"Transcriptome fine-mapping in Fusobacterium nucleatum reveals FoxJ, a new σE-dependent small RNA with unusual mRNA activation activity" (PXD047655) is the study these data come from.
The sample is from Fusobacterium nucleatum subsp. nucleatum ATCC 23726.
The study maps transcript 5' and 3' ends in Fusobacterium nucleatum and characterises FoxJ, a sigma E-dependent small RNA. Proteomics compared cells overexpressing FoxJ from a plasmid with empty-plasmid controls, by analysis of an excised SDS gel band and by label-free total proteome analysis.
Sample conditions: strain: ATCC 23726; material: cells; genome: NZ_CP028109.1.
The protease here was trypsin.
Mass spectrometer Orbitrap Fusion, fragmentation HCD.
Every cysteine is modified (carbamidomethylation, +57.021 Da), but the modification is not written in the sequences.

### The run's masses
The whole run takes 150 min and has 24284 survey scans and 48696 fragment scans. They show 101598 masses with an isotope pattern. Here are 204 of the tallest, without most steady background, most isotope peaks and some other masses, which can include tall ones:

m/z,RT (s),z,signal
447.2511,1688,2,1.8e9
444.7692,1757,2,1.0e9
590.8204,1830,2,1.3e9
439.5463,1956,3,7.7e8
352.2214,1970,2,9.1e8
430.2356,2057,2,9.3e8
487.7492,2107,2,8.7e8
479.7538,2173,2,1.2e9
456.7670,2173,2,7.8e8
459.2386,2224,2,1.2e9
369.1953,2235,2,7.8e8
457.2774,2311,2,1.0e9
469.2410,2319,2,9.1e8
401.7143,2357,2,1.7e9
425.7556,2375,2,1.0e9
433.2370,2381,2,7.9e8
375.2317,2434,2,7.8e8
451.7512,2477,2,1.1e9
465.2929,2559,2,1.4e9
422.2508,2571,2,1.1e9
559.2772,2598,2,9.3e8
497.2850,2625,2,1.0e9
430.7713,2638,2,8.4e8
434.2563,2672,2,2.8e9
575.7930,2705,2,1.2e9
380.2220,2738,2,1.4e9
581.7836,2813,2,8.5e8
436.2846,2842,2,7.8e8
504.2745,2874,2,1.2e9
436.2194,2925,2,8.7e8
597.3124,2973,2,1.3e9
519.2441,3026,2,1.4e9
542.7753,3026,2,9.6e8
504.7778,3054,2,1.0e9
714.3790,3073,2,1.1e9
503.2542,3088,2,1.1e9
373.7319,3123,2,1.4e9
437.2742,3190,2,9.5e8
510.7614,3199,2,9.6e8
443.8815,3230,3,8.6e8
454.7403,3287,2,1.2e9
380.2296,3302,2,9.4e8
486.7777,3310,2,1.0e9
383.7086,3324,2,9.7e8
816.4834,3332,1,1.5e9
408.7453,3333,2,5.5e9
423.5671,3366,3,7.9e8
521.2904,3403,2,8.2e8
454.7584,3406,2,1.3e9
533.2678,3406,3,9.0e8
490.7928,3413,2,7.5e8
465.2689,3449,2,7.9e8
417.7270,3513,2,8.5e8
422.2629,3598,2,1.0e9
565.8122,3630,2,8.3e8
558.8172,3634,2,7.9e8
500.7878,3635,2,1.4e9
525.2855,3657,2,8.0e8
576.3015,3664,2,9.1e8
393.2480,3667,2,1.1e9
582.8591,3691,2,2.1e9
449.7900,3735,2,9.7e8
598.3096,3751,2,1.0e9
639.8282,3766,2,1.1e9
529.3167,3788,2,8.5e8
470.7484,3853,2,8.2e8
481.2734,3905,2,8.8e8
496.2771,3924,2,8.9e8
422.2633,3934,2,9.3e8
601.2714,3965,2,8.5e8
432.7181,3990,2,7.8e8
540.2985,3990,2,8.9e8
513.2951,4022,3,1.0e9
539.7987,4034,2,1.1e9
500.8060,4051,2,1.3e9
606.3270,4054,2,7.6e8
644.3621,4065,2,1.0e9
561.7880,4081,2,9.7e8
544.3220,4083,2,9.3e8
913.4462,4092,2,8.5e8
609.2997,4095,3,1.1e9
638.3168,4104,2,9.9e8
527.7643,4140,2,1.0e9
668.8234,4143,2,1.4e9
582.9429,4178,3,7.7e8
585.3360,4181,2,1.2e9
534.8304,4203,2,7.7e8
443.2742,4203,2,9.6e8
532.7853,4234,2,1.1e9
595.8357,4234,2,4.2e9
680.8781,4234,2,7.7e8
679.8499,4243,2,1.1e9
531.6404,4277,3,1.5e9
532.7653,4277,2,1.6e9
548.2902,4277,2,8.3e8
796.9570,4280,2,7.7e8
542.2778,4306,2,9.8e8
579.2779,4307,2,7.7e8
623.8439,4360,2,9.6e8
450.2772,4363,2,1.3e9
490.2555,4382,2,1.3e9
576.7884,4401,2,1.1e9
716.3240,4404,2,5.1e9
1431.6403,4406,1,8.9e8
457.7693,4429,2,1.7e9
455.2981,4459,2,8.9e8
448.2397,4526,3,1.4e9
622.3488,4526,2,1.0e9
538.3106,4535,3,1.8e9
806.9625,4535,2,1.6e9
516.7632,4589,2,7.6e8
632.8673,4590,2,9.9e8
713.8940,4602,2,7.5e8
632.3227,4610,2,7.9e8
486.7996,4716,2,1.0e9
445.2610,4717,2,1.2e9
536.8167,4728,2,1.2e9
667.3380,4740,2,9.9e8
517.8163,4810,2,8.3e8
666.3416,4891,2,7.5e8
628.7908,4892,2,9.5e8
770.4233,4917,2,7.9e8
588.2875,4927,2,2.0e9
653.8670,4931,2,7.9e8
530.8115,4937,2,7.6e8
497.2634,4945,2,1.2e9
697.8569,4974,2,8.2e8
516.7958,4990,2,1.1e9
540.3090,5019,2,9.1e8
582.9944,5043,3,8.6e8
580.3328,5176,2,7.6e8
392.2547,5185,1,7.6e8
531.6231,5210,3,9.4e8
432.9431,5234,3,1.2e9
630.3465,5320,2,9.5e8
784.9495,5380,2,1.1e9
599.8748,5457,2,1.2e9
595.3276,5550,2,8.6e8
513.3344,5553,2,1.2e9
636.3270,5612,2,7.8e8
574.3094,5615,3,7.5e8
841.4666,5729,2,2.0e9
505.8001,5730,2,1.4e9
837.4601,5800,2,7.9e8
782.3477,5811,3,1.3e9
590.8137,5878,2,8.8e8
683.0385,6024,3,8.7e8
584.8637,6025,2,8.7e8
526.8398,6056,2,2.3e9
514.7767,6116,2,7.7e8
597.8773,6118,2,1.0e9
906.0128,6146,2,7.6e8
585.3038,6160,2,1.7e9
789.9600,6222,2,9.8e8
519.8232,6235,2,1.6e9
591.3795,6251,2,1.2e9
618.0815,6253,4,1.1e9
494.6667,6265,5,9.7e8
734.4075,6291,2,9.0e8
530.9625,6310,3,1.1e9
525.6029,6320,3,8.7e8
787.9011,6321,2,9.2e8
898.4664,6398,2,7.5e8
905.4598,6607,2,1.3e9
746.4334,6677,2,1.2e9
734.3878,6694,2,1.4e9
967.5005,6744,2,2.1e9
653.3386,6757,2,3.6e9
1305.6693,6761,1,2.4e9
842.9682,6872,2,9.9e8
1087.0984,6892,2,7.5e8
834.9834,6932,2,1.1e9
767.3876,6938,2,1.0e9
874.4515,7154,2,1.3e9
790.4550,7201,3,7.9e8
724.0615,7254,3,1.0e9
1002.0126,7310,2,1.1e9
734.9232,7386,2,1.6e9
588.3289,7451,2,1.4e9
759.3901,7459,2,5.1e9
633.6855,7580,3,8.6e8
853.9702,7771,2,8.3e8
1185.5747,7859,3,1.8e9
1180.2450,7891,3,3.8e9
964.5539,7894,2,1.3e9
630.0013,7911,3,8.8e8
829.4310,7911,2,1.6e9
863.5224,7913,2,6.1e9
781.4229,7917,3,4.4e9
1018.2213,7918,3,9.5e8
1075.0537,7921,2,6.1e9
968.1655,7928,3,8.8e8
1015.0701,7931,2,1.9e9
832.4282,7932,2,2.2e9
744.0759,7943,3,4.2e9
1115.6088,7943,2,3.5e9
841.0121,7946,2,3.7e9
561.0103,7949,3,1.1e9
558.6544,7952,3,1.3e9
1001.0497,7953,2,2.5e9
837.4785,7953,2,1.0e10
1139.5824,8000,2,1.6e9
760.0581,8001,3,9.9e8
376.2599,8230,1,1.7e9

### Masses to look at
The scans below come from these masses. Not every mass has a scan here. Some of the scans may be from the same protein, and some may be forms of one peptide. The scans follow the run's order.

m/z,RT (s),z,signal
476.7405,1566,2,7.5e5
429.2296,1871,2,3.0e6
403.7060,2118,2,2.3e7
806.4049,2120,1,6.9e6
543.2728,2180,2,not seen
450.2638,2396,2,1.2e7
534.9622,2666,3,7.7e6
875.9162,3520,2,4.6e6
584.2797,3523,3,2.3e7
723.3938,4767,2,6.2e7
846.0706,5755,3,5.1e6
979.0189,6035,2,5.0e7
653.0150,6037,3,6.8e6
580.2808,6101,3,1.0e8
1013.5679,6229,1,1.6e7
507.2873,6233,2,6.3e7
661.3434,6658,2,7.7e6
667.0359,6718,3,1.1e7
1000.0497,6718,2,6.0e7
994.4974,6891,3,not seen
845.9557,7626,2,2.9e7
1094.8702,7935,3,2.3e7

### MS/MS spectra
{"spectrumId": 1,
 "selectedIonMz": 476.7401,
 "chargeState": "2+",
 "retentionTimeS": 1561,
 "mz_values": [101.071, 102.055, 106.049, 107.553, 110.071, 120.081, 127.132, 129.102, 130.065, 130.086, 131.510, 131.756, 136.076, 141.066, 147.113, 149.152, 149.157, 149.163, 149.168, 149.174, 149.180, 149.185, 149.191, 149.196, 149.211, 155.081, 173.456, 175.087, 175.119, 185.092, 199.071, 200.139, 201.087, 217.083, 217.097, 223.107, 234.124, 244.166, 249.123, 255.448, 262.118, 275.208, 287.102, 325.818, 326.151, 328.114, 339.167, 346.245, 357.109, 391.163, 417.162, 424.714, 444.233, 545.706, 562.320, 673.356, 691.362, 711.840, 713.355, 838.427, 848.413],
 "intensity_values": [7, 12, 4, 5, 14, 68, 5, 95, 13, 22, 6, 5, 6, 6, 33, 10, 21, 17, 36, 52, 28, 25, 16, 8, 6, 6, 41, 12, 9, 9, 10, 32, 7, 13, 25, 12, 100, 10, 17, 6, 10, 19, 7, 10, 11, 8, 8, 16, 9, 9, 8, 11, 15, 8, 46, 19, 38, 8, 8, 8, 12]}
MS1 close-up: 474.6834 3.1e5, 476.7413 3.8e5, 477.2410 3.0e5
Hits:
* NFESEAKK | near certain
Source protein: Cytosol non-specific dipeptidase (FN1804, Q8RI32)
Interpreted peaks:
| m/z | ion |
|---|---|
| 234.12 | a2 |
| 129.10 | y1-H2O |
| 120.08 | imm. F |
| 562.32 | y5 |
| 691.36 | y6 |
| 147.11 | y1 |
| 130.09 | y1-NH3 |
| 275.21 | y2 |
| 673.36 | y6-H2O |
| 346.25 | y3 |
| 102.06 | imm. E |
| 262.12 | b2 |
| 391.16 | b3 |
| 417.16 | internal ESEA |
| 838.43 | y7 |

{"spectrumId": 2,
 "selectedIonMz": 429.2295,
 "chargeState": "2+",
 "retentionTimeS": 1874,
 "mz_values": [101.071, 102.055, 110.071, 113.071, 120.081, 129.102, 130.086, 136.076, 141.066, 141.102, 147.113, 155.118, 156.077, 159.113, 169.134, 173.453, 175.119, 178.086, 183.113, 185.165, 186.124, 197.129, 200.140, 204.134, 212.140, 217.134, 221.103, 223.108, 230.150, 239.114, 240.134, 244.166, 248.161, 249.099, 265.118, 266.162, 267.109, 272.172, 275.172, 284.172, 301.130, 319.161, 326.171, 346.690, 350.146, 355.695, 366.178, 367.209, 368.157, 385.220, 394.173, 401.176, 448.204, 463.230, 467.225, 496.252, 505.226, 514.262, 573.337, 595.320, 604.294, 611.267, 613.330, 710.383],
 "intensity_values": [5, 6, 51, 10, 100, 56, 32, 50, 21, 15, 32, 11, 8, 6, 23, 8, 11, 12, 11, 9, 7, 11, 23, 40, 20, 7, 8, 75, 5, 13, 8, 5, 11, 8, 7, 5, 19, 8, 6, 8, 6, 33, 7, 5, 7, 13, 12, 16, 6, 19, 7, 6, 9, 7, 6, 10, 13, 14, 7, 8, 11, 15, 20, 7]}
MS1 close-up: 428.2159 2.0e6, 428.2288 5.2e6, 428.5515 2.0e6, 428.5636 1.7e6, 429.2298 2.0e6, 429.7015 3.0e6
Hits:
* FPVEHTK | near certain
Source protein: Cytosol non-specific dipeptidase (FN1804, Q8RI32)
Interpreted peaks:
| m/z | ion |
|---|---|
| 120.08 | imm. F |
| 129.10 | y1-H2O |
| 110.07 | imm. H |
| 130.09 | y1-NH3 |
| 147.11 | y1 |
| 613.33 | y5 |
| 385.22 | y3 |
| 367.21 | y3-H2O |
| 514.26 | y4 |
| 355.70 | y6++ |
| 366.18 | internal VEH |
| 248.16 | y2 |
| 496.25 | y4-H2O |
| 595.32 | y5-H2O |
| 463.23 | internal PVEH |
| 710.38 | y6 |
| 217.13 | a2 |
| 350.15 | internal EHT-H2O |
| 326.17 | internal PVE |
| 368.16 | internal EHT |
| 467.23 | internal VEHT |
| 102.06 | imm. E |
| 230.15 | y2-H2O |
| 346.69 | y6-H2O++ |

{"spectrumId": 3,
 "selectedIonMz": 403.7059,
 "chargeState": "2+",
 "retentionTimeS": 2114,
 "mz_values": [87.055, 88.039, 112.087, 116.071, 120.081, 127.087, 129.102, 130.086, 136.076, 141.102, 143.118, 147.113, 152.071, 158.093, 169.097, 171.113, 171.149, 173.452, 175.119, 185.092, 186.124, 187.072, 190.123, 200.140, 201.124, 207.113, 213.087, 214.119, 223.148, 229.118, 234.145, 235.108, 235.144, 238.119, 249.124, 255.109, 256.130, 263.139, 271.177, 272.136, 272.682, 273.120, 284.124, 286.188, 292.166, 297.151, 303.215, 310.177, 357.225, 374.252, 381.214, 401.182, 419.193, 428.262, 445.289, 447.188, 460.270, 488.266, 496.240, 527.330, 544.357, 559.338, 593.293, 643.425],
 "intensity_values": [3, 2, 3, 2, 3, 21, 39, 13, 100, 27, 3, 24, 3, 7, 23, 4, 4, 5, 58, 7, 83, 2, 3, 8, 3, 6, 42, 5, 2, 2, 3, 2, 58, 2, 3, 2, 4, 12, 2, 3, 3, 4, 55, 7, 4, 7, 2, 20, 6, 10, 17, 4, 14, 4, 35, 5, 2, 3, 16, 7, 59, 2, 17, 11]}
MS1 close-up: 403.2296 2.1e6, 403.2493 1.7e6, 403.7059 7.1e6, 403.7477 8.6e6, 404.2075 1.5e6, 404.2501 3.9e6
Hits:
* NVPDAYK | near certain
Source protein: ABC transporter, solute-binding protein (HMPREF0397_0709, D5RBX4)
Interpreted peaks:
| m/z | ion |
|---|---|
| 136.08 | imm. Y |
| 186.12 | a2 |
| 284.12 | internal PDA |
| 129.10 | y1-H2O |
| 147.11 | y1 |
| 310.18 | y2 |
| 381.21 | y3 |
| 593.29 | y5 |
| 496.24 | y4 |
| 130.09 | y1-NH3 |
| 297.15 | y5++ |
| 447.19 | internal PDAY |
| 214.12 | b2 |
| 292.17 | y2-H2O |
| 87.06 | a1 |
| 88.04 | imm. D |

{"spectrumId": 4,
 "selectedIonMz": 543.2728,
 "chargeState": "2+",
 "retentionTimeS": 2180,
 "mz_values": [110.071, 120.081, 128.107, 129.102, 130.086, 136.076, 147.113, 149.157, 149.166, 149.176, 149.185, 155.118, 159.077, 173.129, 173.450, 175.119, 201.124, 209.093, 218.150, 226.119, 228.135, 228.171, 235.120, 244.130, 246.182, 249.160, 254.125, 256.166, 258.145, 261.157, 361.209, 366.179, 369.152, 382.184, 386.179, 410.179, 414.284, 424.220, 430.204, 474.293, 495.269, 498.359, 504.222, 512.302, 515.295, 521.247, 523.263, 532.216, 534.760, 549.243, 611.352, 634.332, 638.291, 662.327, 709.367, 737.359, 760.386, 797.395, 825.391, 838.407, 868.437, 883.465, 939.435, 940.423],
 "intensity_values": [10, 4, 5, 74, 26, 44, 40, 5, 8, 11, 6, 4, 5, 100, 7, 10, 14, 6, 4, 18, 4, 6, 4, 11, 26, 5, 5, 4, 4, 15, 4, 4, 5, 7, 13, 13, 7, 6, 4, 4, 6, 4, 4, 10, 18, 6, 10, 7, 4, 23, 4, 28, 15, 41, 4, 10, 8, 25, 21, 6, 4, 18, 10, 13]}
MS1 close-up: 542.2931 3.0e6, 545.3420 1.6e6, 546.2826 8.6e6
Hits:
* NRDYIYNK | likely
* NRDYLYNK | long shot
Leucine and isoleucine cannot be told apart here.
Source protein: Cytosol non-specific dipeptidase (FN1804, Q8RI32)
Interpreted peaks (best match):
| m/z | ion |
|---|---|
| 129.10 | y1-H2O |
| 136.08 | imm. Y |
| 662.33 | b5 |
| 147.11 | y1 |
| 634.33 | a5 |
| 130.09 | y1-NH3 |
| 797.40 | a6 |
| 549.24 | b4 |
| 825.39 | b6 |
| 261.16 | y2 |
| 386.18 | b3 |
| 244.13 | y2-NH3 |
| 939.44 | b7 |
| 532.22 | b4-NH3 |
| 424.22 | y3 |
| 521.25 | a4 |
| 254.13 | b2-NH3 |
| 369.15 | b3-NH3 |
| 534.76 | precursor-NH3++ |

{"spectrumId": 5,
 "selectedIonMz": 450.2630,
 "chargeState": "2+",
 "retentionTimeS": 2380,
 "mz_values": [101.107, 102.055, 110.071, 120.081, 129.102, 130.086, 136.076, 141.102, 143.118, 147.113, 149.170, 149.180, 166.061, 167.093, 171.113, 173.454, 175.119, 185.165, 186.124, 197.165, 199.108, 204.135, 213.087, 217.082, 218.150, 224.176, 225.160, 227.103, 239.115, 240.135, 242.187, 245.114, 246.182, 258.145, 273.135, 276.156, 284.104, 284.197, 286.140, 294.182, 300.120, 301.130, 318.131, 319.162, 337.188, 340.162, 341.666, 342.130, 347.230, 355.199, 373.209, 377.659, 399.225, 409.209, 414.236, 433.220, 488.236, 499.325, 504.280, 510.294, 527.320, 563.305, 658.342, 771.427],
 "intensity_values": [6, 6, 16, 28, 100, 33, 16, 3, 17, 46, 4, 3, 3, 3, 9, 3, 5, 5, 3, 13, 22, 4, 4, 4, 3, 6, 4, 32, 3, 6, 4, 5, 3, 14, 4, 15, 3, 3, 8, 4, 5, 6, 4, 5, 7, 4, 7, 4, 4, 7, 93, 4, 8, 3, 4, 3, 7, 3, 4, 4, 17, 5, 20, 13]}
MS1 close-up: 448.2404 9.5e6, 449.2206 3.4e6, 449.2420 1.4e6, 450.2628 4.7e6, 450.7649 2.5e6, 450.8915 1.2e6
Hits:
* KLGLDPEK | near certain
Source protein: ABC transporter, solute-binding protein (HMPREF0397_0709, D5RBX4)
Interpreted peaks:
| m/z | ion |
|---|---|
| 129.10 | y1-H2O |
| 373.21 | y3 |
| 147.11 | y1 |
| 130.09 | y1-NH3 |
| 227.10 | internal PE |
| 199.11 | internal PE-CO |
| 658.34 | y6 |
| 143.12 | internal LG-CO |
| 527.32 | b5 |
| 276.16 | y2 |
| 258.15 | y2-H2O |
| 771.43 | y7 |
| 171.11 | internal LG |
| 286.14 | internal GLD |
| 399.23 | internal LGLD |
| 488.24 | y4 |
| 355.20 | y3-H2O |
| 101.11 | a1 |
| 102.06 | imm. E |
| 224.18 | b2-H2O |
| 242.19 | b2 |
| 510.29 | b5-NH3 |
| 213.09 | internal DP |
| 342.13 | internal DPE |
| 225.16 | b2-NH3 |
| 499.33 | a5 |
| 284.20 | internal LGL |

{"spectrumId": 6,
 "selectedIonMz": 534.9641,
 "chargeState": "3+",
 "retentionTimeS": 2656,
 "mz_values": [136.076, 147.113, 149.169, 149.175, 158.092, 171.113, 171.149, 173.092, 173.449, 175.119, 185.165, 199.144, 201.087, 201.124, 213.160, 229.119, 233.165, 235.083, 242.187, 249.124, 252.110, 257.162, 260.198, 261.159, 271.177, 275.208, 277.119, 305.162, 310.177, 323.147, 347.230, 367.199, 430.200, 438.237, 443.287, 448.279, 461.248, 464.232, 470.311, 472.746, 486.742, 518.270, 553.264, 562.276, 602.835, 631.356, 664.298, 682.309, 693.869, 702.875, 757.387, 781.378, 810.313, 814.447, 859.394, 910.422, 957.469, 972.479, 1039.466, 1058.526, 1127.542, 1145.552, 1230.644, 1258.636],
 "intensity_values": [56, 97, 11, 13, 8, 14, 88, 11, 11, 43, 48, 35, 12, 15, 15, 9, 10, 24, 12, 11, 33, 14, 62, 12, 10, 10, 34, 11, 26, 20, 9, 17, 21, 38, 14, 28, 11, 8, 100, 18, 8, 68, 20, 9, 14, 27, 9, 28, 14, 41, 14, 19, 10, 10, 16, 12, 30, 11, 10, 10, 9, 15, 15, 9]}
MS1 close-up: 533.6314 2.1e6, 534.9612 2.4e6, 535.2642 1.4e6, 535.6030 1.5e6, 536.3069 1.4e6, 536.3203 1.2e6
Hits:
* VVAETSTRPVN[+0.9840]TSIK | likely
Source protein: ABC transporter, solute-binding protein (HMPREF0397_0709, D5RBX4), if the peptide is right
Interpreted peaks:
| m/z | ion |
|---|---|
| 147.11 | y1 |
| 171.15 | a2 |
| 260.20 | y2 |
| 702.88 | y13++ |
| 199.14 | b2 |
| 448.28 | y4 |
| 602.84 | y11++ |
| 693.87 | y13-H2O++ |
| 242.19 | a3 |
| 347.23 | y3 |

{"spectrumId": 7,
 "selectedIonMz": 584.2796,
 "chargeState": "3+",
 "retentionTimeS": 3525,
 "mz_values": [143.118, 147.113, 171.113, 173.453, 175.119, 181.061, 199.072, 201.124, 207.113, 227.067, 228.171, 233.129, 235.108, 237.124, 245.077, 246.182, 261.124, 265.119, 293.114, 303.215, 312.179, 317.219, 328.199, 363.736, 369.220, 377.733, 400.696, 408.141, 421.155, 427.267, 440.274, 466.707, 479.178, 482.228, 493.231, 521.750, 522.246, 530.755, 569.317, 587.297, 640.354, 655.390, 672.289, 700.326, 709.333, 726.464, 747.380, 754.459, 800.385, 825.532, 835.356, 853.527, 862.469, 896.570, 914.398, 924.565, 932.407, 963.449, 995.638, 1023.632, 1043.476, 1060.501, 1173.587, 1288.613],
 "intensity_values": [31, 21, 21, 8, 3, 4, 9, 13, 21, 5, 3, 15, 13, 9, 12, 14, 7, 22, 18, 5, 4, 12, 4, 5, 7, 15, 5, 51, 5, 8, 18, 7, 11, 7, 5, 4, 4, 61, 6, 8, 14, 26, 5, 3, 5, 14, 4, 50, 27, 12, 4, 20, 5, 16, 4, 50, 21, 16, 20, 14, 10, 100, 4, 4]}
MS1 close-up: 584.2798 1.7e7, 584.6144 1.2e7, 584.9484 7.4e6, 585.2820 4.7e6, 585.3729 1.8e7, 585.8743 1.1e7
Hits:
* VAYEDIPYCAEHRK | near certain
Source protein: ABC transporter, solute-binding protein (HMPREF0397_0709, D5RBX4)
Interpreted peaks:
| m/z | ion |
|---|---|
| 1060.50 | y8 |
| 530.76 | y8++ |
| 408.14 | internal YED |
| 143.12 | a2 |
| 800.39 | y6 |
| 147.11 | y1 |
| 171.11 | b2 |
| 440.27 | y3 |
| 963.45 | y7 |
| 640.35 | y5 |
| 479.18 | internal AYED |
| 1043.48 | y8-NH3 |
| 587.30 | y9++ |
| 482.23 | y7++ |
| 569.32 | y4 |
| 303.22 | y2 |
| 421.16 | internal PYC |
| 709.33 | y11++ |
| 400.70 | y6++ |
| 1288.61 | y10 |
| 1173.59 | y9 |
| 521.75 | y8-H2O++ |
| 522.25 | y8-NH3++ |
| 700.33 | y11-H2O++ |

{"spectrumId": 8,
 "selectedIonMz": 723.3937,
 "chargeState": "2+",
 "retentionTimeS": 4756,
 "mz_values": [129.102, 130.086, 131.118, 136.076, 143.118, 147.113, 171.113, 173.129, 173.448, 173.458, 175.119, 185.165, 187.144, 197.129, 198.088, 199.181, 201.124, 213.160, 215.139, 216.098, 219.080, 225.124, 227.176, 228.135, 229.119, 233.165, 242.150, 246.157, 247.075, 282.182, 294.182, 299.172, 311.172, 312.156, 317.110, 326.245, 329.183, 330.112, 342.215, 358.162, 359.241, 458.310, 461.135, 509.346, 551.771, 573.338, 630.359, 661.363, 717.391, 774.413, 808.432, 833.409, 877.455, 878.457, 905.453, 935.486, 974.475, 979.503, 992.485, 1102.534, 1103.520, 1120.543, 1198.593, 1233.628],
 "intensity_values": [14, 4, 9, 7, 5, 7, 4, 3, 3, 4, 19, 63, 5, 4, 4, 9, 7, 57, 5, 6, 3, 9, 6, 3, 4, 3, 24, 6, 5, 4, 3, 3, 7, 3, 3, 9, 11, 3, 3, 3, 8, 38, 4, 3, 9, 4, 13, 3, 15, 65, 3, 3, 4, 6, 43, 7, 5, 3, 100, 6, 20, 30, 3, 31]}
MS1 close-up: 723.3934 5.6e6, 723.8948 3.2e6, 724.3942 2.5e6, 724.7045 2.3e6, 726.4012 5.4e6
Hits:
* VILQSMGSGDVLAR | near certain
Source protein: ABC transporter, solute-binding protein (HMPREF0397_0709, D5RBX4)
Interpreted peaks:
| m/z | ion |
|---|---|
| 992.49 | y10 |
| 774.41 | y8 |
| 185.17 | a2 |
| 213.16 | b2 |
| 905.45 | y9 |
| 458.31 | y4 |
| 1233.63 | y12 |
| 1120.54 | y11 |
| 242.15 | internal LQ |
| 1103.52 | y11-NH3 |
| 175.12 | y1 |
| 717.39 | y7 |
| 630.36 | y6 |
| 329.18 | internal LQS |
| 551.77 | y11-H2O++ |
| 199.18 | internal IL-CO |
| 326.25 | b3 |
| 359.24 | y3 |
| 311.17 | internal LQS-H2O |
| 216.10 | internal QS |
| 246.16 | y2 |
| 1102.53 | y11-H2O |
| 227.18 | internal IL |
| 974.48 | y10-H2O |
| 573.34 | y5 |
| 198.09 | internal QS-H2O |
| 219.08 | internal SM |
| 342.22 | y3-NH3 |
| 317.11 | internal GSGD |

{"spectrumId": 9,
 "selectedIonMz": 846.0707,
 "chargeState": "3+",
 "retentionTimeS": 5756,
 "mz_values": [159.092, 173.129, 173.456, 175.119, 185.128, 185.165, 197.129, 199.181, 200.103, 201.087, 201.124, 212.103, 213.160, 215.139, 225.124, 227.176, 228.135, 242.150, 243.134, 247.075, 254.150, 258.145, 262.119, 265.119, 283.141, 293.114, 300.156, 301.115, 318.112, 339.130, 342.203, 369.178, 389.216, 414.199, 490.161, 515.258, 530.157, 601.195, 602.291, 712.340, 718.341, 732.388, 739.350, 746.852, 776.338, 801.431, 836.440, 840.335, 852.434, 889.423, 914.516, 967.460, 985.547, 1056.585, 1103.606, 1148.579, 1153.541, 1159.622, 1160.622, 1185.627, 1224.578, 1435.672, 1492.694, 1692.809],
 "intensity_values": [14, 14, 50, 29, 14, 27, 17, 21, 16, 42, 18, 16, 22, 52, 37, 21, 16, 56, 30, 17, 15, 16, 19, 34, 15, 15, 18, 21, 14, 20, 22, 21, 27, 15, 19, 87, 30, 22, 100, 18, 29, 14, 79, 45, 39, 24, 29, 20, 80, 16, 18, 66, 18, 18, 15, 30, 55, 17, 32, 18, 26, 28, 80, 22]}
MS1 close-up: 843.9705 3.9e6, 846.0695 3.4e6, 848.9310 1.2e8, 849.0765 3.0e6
Hits:
* IQGDMDAISIGPNAWDLHSPNER | near certain
Source protein: Cytosol non-specific dipeptidase (FN1804, Q8RI32)
Interpreted peaks:
| m/z | ion |
|---|---|
| 602.29 | y5 |
| 515.26 | y4 |
| 1492.69 | y13 |
| 852.43 | y7 |
| 739.35 | y6 |
| 967.46 | y8 |
| 242.15 | b2 |
| 1153.54 | y9 |
| 746.85 | y13++ |
| 225.12 | b2-NH3 |
| 175.12 | y1 |
| 718.34 | y12++ |
| 1435.67 | y12 |
| 1224.58 | y10 |
| 1692.81 | y15 |
| 301.12 | internal QGD |
| 201.12 | internal IS |
| 300.16 | internal DAI |
| 247.08 | internal DM |
| 258.15 | internal SIG |
| 212.10 | internal PN |
| 283.14 | internal PNA |
| 414.20 | b4 |
| 185.13 | internal AI |
| 159.09 | imm. W |
| 173.13 | internal IS-CO |
| 318.11 | internal MDA |

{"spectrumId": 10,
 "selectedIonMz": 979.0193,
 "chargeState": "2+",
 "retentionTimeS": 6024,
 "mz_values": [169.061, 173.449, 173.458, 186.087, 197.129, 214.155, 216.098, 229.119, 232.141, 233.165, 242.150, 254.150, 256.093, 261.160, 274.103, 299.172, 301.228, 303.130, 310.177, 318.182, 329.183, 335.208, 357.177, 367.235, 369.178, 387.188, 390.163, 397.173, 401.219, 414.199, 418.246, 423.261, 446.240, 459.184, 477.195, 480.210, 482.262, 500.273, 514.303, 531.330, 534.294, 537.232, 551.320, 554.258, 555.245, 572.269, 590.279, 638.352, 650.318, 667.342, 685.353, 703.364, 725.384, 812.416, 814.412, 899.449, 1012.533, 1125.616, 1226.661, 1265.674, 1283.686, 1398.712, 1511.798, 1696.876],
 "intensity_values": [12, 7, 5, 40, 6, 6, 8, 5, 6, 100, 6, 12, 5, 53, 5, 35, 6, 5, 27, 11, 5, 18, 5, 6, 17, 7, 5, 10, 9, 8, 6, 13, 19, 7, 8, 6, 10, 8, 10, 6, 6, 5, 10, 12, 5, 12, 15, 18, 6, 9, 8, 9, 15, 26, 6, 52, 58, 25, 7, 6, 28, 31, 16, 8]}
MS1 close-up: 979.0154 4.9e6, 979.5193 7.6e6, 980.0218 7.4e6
Hits:
* FIGQLDGTILSSSSQIYK | near certain
Source protein: ABC transporter, solute-binding protein (HMPREF0397_0709, D5RBX4)
Interpreted peaks:
| m/z | ion |
|---|---|
| 233.17 | a2 |
| 1012.53 | y9 |
| 261.16 | b2 |
| 899.45 | y8 |
| 186.09 | internal GQ |
| 299.17 | internal IGQ |
| 1398.71 | y13 |
| 1283.69 | y12 |
| 310.18 | y2 |
| 812.42 | y7 |
| 1125.62 | y10 |
| 446.24 | b4 |
| 638.35 | y5 |
| 1511.80 | y14 |
| 725.38 | y6 |
| 423.26 | y3 |
| 318.18 | b3 |
| 551.32 | y4 |
| 1696.88 | y16 |
| 414.20 | internal GQLD |
| 216.10 | internal SQ |
| 387.19 | internal LDGT |
| 1226.66 | y11 |
| 814.41 | b8-H2O |
| 242.15 | internal QL |
| 534.29 | y4-NH3 |
| 418.25 | a4 |
| 214.16 | internal QL-CO |
| 1265.67 | y12-H2O |
| 357.18 | internal QLD |
| 329.18 | internal SQI |
| 229.12 | internal LD |
| 274.10 | internal DGT |
| 303.13 | internal SSQ |
| 256.09 | internal DGT-H2O |
| 390.16 | internal SSSQ |

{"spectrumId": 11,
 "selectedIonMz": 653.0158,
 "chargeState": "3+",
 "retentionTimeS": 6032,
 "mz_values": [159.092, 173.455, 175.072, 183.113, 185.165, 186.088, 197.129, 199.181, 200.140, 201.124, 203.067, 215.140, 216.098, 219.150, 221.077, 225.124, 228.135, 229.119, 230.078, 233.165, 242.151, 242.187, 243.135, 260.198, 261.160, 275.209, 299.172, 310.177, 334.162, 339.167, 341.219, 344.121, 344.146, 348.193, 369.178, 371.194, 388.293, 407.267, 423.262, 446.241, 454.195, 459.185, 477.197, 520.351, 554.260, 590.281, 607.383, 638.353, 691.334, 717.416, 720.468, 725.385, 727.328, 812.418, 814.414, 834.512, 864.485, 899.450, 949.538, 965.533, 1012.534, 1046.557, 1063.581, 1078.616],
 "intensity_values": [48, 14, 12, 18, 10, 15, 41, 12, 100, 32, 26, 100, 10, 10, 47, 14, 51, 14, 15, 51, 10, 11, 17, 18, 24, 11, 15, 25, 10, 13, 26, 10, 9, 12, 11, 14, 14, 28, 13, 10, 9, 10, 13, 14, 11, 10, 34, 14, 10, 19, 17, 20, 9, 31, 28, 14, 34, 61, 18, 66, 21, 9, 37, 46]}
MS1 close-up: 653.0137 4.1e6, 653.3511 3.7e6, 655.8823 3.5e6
Same neutral mass as scan 10, in a different charge state and at about the same time. Shared peaks include scan 10's b4, y2, y3, y5, y6, y7, y8 and y9.
Hits:
* FIGQLDGTILSSSSQIYK | near certain
Source protein: ABC transporter, solute-binding protein (HMPREF0397_0709, D5RBX4)
Interpreted peaks:
| m/z | ion |
|---|---|
| 899.45 | y8 |
| 233.17 | a2 |
| 812.42 | y7 |
| 814.41 | b8-H2O |
| 310.18 | y2 |
| 261.16 | b2 |
| 1012.53 | y9 |
| 725.39 | y6 |
| 299.17 | internal IGQ |
| 638.35 | y5 |
| 423.26 | y3 |
| 446.24 | b4 |
Apparently also in the isolation window: NLLTFAEELKK (2+, m/z 653.38): b2 228.14, y2 275.21, b3 341.22, y3 388.29, y6 717.42, y7 864.49, y8 965.53, y9 1078.62

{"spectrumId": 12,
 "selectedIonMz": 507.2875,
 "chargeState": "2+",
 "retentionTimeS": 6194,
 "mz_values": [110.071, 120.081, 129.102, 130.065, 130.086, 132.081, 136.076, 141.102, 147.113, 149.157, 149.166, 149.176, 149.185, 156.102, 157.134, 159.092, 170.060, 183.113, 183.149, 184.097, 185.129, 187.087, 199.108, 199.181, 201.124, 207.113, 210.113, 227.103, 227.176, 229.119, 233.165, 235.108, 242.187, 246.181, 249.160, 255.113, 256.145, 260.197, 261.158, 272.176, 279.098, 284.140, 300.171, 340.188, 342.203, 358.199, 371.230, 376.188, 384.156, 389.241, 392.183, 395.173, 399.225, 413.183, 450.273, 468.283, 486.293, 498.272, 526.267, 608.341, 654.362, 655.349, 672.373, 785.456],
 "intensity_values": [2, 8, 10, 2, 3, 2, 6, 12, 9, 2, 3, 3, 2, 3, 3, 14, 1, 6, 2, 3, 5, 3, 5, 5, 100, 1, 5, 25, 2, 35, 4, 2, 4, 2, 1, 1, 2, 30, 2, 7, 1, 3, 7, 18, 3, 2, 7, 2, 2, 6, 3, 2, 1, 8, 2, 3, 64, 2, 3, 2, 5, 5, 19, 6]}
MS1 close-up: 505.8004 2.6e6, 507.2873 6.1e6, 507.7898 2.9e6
Hits:
* DLLWPELK | near certain
Source protein: ABC transporter, solute-binding protein (HMPREF0397_0709, D5RBX4)
Interpreted peaks:
| m/z | ion |
|---|---|
| 201.12 | a2 |
| 486.29 | y4 |
| 229.12 | b2 |
| 260.20 | y2 |
| 227.10 | internal PE |
| 672.37 | y5 |
| 340.19 | internal PEL |
| 159.09 | imm. W |
| 129.10 | y1-H2O |
| 147.11 | y1 |
| 413.18 | internal WPE |
| 272.18 | internal LW-CO |
| 300.17 | internal LW |
| 371.23 | y3-H2O |
| 389.24 | y3 |
| 785.46 | y6 |
| 654.36 | y5-H2O |
| 199.18 | internal LL-CO |
| 199.11 | internal PE-CO |
| 655.35 | y5-NH3 |
| 242.19 | y2-H2O |
| 526.27 | internal LWPE |
| 130.09 | y1-NH3 |
| 284.14 | internal WP |
| 342.20 | b3 |
| 468.28 | y4-H2O |
| 256.15 | internal WP-CO |
| 395.17 | internal WPE-H2O |
| 227.18 | internal LL |

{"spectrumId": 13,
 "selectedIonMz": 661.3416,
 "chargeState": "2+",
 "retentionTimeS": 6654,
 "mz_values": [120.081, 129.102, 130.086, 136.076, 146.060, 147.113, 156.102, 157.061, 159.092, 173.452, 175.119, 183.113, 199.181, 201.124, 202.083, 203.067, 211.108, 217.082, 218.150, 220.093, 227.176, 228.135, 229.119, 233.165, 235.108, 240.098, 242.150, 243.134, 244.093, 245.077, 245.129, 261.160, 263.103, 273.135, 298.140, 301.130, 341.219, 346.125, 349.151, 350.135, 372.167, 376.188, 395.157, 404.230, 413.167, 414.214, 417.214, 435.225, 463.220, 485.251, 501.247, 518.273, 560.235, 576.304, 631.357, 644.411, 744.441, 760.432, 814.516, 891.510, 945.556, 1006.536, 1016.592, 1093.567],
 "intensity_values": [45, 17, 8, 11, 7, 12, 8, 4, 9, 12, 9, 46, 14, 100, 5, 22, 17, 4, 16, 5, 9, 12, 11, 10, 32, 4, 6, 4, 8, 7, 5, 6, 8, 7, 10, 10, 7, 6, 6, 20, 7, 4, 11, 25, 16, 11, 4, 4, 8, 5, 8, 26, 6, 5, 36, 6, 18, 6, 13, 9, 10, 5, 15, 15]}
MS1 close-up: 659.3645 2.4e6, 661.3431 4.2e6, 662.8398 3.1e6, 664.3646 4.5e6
Hits:
* EVSDFILNWAK | near certain
Source protein: Cytosol non-specific dipeptidase (FN1804, Q8RI32)
Interpreted peaks:
| m/z | ion |
|---|---|
| 201.12 | a2 |
| 120.08 | imm. F |
| 631.36 | y5 |
| 235.11 | internal DF-CO |
| 518.27 | y4 |
| 404.23 | y3 |
| 203.07 | internal SD |
| 350.14 | internal SDF |
| 744.44 | y6 |
| 211.11 | b2-H2O |
| 129.10 | y1-H2O |
| 413.17 | b4-H2O |
| 218.15 | y2 |
| 1093.57 | y9 |
| 199.18 | internal IL-CO |
| 228.14 | internal LN |
| 147.11 | y1 |
| 414.21 | internal LNW |
| 229.12 | b2 |
| 298.14 | b3-H2O |
| 233.17 | internal FI-CO |
| 301.13 | internal NW |
| 159.09 | imm. W |
| 227.18 | internal IL |
| 891.51 | y7 |
| 463.22 | internal SDFI |
| 501.25 | y4-NH3 |
| 263.10 | internal DF |
| 130.09 | y1-NH3 |
| 341.22 | internal ILN |
| 372.17 | internal NWA |
| 273.14 | internal NW-CO |
| 261.16 | internal FI |
| 560.24 | b5-H2O |
| 1006.54 | y8 |
| 485.25 | internal LNWA |
| 376.19 | internal DFI |

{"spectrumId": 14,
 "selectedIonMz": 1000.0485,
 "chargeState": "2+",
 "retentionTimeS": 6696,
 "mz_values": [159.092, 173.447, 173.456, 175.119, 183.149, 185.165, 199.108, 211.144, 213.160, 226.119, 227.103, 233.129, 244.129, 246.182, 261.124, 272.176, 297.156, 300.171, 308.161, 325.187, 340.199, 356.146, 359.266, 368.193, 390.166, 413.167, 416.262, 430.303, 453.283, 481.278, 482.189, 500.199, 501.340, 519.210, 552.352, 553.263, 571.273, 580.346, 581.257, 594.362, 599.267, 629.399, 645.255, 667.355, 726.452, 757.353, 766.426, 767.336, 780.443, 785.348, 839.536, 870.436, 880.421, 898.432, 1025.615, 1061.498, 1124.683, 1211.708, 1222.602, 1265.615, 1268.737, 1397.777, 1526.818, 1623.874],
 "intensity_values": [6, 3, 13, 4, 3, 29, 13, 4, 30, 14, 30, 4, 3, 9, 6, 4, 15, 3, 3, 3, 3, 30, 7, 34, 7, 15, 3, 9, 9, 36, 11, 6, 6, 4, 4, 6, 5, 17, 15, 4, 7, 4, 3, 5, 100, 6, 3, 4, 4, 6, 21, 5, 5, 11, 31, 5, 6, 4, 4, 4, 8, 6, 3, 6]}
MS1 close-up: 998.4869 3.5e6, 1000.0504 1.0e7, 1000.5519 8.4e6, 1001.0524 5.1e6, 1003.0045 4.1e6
Hits:
* LVYPEEGSVWLPGAAAIVK | near certain
Source protein: ABC transporter, solute-binding protein (HMPREF0397_0709, D5RBX4)
Interpreted peaks:
| m/z | ion |
|---|---|
| 726.45 | y8 |
| 481.28 | internal PGAAAI |
| 368.19 | internal PGAAA |
| 1025.62 | y10 |
| 213.16 | b2 |
| 227.10 | internal PE |
| 356.15 | internal PEE |
| 185.17 | a2 |
| 839.54 | y9 |
| 297.16 | internal PGAA |
| 413.17 | internal PEEG |
| 226.12 | internal PGA |
| 199.11 | internal PE-CO |
| 246.18 | y2 |
| 430.30 | y4 |
| 1268.74 | y13 |
| 390.17 | internal YPE |
| 359.27 | y3 |
| 599.27 | internal PEEGSV |
| 1124.68 | y11 |
| 500.20 | internal PEEGS |
| 159.09 | imm. W |
| 1397.78 | y14 |
| 501.34 | y5 |
| 261.12 | internal YP |
| 1623.87 | y16 |
| 519.21 | internal YPEE |
| 233.13 | internal YP-CO |
| 211.14 | internal LP |
| 272.18 | internal WL-CO |
| 1211.71 | y12 |
| 629.40 | y7 |
| 244.13 | internal GSV |
| 1526.82 | y15 |
| 300.17 | internal WL |
| 183.15 | internal LP-CO |

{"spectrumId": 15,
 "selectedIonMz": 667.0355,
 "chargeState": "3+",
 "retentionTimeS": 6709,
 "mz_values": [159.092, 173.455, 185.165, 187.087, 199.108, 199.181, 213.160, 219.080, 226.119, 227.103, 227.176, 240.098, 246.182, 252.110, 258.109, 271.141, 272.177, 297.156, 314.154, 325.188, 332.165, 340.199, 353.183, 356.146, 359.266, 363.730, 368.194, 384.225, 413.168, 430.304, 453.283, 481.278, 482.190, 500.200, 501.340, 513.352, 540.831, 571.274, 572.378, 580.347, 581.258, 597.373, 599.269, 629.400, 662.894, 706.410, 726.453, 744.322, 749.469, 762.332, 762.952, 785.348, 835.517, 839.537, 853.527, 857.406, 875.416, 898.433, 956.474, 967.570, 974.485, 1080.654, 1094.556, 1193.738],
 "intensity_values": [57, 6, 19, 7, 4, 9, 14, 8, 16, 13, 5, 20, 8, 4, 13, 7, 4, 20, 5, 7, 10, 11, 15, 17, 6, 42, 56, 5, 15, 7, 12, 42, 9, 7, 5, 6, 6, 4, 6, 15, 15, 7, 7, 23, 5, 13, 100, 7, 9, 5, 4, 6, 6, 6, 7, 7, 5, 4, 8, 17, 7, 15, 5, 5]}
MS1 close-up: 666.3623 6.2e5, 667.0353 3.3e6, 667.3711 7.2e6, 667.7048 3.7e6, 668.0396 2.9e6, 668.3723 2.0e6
The same neutral mass as scan 14, in a different charge state and at about the same time. Recurring here: that scan's b2, y2, y3, y4, y5, y7, y8 and y9.
Hits:
* LVYPEEGSVWLPGAAAIVK | near certain
Source protein: ABC transporter, solute-binding protein (HMPREF0397_0709, D5RBX4)
Interpreted peaks:
| m/z | ion |
|---|---|
| 726.45 | y8 |
| 159.09 | imm. W |
| 368.19 | internal PGAAA |
| 481.28 | internal PGAAAI |
| 363.73 | y8++ |
| 629.40 | y7 |
| 297.16 | internal PGAA |
| 185.17 | a2 |
| 356.15 | internal PEE |
| 226.12 | internal PGA |
| 413.17 | internal PEEG |
| 213.16 | b2 |
| 246.18 | y2 |
| 956.47 | b9-H2O |
| 430.30 | y4 |
| 857.41 | b8-H2O |
| 271.14 | internal GAAA |
| 974.49 | b9 |
| 599.27 | internal PEEGSV |
| 500.20 | internal PEEGS |
| 359.27 | y3 |
| 839.54 | y9 |
| 572.38 | y6 |
| 501.34 | y5 |
| 875.42 | b8 |

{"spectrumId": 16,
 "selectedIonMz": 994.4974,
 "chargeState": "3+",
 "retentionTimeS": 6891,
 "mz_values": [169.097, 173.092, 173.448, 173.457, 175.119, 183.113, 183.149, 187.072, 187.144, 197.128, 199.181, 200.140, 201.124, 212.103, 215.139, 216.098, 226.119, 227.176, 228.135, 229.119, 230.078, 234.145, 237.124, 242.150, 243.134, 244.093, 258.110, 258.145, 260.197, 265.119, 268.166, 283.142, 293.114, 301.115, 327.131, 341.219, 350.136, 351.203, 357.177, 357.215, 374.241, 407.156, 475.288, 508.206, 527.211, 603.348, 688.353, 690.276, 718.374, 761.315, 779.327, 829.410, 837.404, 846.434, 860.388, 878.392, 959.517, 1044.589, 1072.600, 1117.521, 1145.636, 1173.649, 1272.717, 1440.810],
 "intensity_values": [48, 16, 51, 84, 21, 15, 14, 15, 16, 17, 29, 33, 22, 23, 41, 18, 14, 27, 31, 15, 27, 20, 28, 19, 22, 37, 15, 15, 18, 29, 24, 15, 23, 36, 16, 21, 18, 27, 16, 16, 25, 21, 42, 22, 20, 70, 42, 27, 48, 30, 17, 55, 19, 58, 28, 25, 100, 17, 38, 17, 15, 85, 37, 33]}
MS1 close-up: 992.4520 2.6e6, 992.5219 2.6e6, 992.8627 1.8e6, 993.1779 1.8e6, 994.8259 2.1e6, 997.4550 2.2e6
Hits:
* ATADGEYAVGVTYENPAVTLLQDGATNLK | near certain
Source protein: ABC transporter, solute-binding protein (HMPREF0397_0709, D5RBX4)
Interpreted peaks:
| m/z | ion |
|---|---|
| 959.52 | y9 |
| 1173.65 | y11 |
| 603.35 | y6 |
| 846.43 | y8 |
| 829.41 | y8-NH3 |
| 169.10 | internal PA |
| 718.37 | y7 |
| 475.29 | y4 |
| 215.14 | internal TL |
| 1072.60 | y10 |
| 1272.72 | y12 |
| 244.09 | internal EN |
| 301.12 | internal QDG |
| 1440.81 | y14 |
| 200.14 | internal NL-CO |
| 228.14 | internal NL |
| 761.32 | b8-H2O |
| 265.12 | internal TY |
| 199.18 | internal LL-CO |
| 237.12 | internal TY-CO |
| 227.18 | internal LL |
| 690.28 | b7-H2O |
| 878.39 | b9 |
| 374.24 | y3 |
| 268.17 | internal PAV |
| 212.10 | internal NP |
| 293.11 | internal EY |
| 508.21 | internal TYEN |
| 201.12 | internal VT |
| 407.16 | internal YEN |
| 527.21 | b6-H2O |
| 242.15 | internal LQ |
| 216.10 | internal TN |
| 350.14 | internal GEY |
| 260.20 | y2 |
| 779.33 | b8 |
| 197.13 | internal TL-H2O |
| 1117.52 | b12-H2O |
| 173.09 | b2 |
| 357.18 | internal LQD |
| 357.22 | y3-NH3 |
| 187.14 | internal TL-CO |
| 258.15 | internal GVT |
| 283.14 | internal NPA |
| 183.11 | internal VT-H2O |
| 187.07 | internal AD |
| 226.12 | b3-H2O |

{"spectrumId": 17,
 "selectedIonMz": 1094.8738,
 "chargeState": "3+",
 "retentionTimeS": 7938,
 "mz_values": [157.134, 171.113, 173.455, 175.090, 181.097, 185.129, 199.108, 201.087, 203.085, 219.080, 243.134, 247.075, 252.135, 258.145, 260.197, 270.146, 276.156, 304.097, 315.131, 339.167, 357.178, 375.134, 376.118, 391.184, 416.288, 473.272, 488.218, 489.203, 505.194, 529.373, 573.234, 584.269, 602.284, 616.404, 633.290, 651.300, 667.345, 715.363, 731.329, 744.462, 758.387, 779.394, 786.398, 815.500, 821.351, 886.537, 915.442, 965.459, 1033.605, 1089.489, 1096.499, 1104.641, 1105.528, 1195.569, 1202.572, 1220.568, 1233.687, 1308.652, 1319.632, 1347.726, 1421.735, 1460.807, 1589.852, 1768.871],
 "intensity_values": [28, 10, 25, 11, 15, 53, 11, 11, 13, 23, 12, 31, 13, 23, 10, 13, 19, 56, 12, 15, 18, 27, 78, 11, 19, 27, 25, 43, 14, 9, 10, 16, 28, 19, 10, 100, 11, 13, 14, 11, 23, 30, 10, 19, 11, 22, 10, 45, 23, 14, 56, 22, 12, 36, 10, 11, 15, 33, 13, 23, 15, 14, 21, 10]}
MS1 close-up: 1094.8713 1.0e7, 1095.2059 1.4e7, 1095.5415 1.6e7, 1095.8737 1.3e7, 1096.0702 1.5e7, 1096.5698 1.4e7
Hits:
* IAMGDPTASSSAIAELTNMLLVMGEKPYDEK | very likely
Source protein: ABC transporter, solute-binding protein (HMPREF0397_0709, D5RBX4)
Interpreted peaks:
| m/z | ion |
|---|---|
| 651.30 | y5 |
| 1096.50 | y9 |
| 304.10 | internal MGD |
| 185.13 | b2 |
| 965.46 | y8 |
| 1195.57 | y10 |
| 1308.65 | y11 |
| 779.39 | y6 |
| 157.13 | a2 |
| 375.13 | internal AMGD |
| 488.22 | b5 |
| 258.15 | y2-H2O |
| 276.16 | y2 |
| 357.18 | internal PTAS |
| 1421.74 | y12 |
| 1089.49 | b12 |
| 505.19 | internal PYDE |
| 252.14 | internal PTA-H2O |
| 270.15 | internal PTA |
| 391.18 | y3 |
| 633.29 | y5-H2O |
| 1202.57 | b13 |

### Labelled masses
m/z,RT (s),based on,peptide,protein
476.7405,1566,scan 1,NFESEAKK,Cytosol non-specific dipeptidase (Q8RI32)
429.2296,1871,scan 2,FPVEHTK,Cytosol non-specific dipeptidase (Q8RI32)
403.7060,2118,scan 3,NVPDAYK,"ABC transporter, solute-binding protein (D5RBX4)"
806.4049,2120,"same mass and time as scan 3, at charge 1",NVPDAYK,"ABC transporter, solute-binding protein (D5RBX4)"
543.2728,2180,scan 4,NRDYIYNK (I or L uncertain),Cytosol non-specific dipeptidase (Q8RI32)
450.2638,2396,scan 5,KLGLDPEK,"ABC transporter, solute-binding protein (D5RBX4)"
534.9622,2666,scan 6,VVAETSTRPVN[+0.9840]TSIK (uncertain),"ABC transporter, solute-binding protein (D5RBX4), if the peptide is right"
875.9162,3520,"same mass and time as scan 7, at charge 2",VAYEDIPYCAEHRK,"ABC transporter, solute-binding protein (D5RBX4)"
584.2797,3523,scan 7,VAYEDIPYCAEHRK,"ABC transporter, solute-binding protein (D5RBX4)"
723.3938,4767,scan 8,VILQSMGSGDVLAR,"ABC transporter, solute-binding protein (D5RBX4)"
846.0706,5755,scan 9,IQGDMDAISIGPNAWDLHSPNER,Cytosol non-specific dipeptidase (Q8RI32)
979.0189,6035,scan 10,FIGQLDGTILSSSSQIYK,"ABC transporter, solute-binding protein (D5RBX4)"
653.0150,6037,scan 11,FIGQLDGTILSSSSQIYK,"ABC transporter, solute-binding protein (D5RBX4)"
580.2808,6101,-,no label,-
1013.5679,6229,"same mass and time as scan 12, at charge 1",DLLWPELK,"ABC transporter, solute-binding protein (D5RBX4)"
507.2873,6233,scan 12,DLLWPELK,"ABC transporter, solute-binding protein (D5RBX4)"
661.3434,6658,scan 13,EVSDFILNWAK,Cytosol non-specific dipeptidase (Q8RI32)
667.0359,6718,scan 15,LVYPEEGSVWLPGAAAIVK,"ABC transporter, solute-binding protein (D5RBX4)"
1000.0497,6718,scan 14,LVYPEEGSVWLPGAAAIVK,"ABC transporter, solute-binding protein (D5RBX4)"
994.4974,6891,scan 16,ATADGEYAVGVTYENPAVTLLQDGATNLK,"ABC transporter, solute-binding protein (D5RBX4)"
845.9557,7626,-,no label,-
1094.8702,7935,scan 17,IAMGDPTASSSAIAELTNMLLVMGEKPYDEK,"ABC transporter, solute-binding protein (D5RBX4)"

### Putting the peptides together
- Scans 1, 2, 4, 9 and 13: 5 peptides of Cytosol non-specific dipeptidase (FN1804, Q8RI32). These scans cover residues 33-43, 193-199, 285-292, 373-380 and 443-465 of its 486 residues.
- Scans 3, 5, 7, 8, 10, 11, 12, 14, 15, 16 and 17: 9 peptides of ABC transporter, solute-binding protein (HMPREF0397_0709, D5RBX4). These scans cover residues 66-79, 118-124, 150-157, 163-170, 173-203, 211-276 and 327-340 of its 352 residues. Scan 6 may belong here too.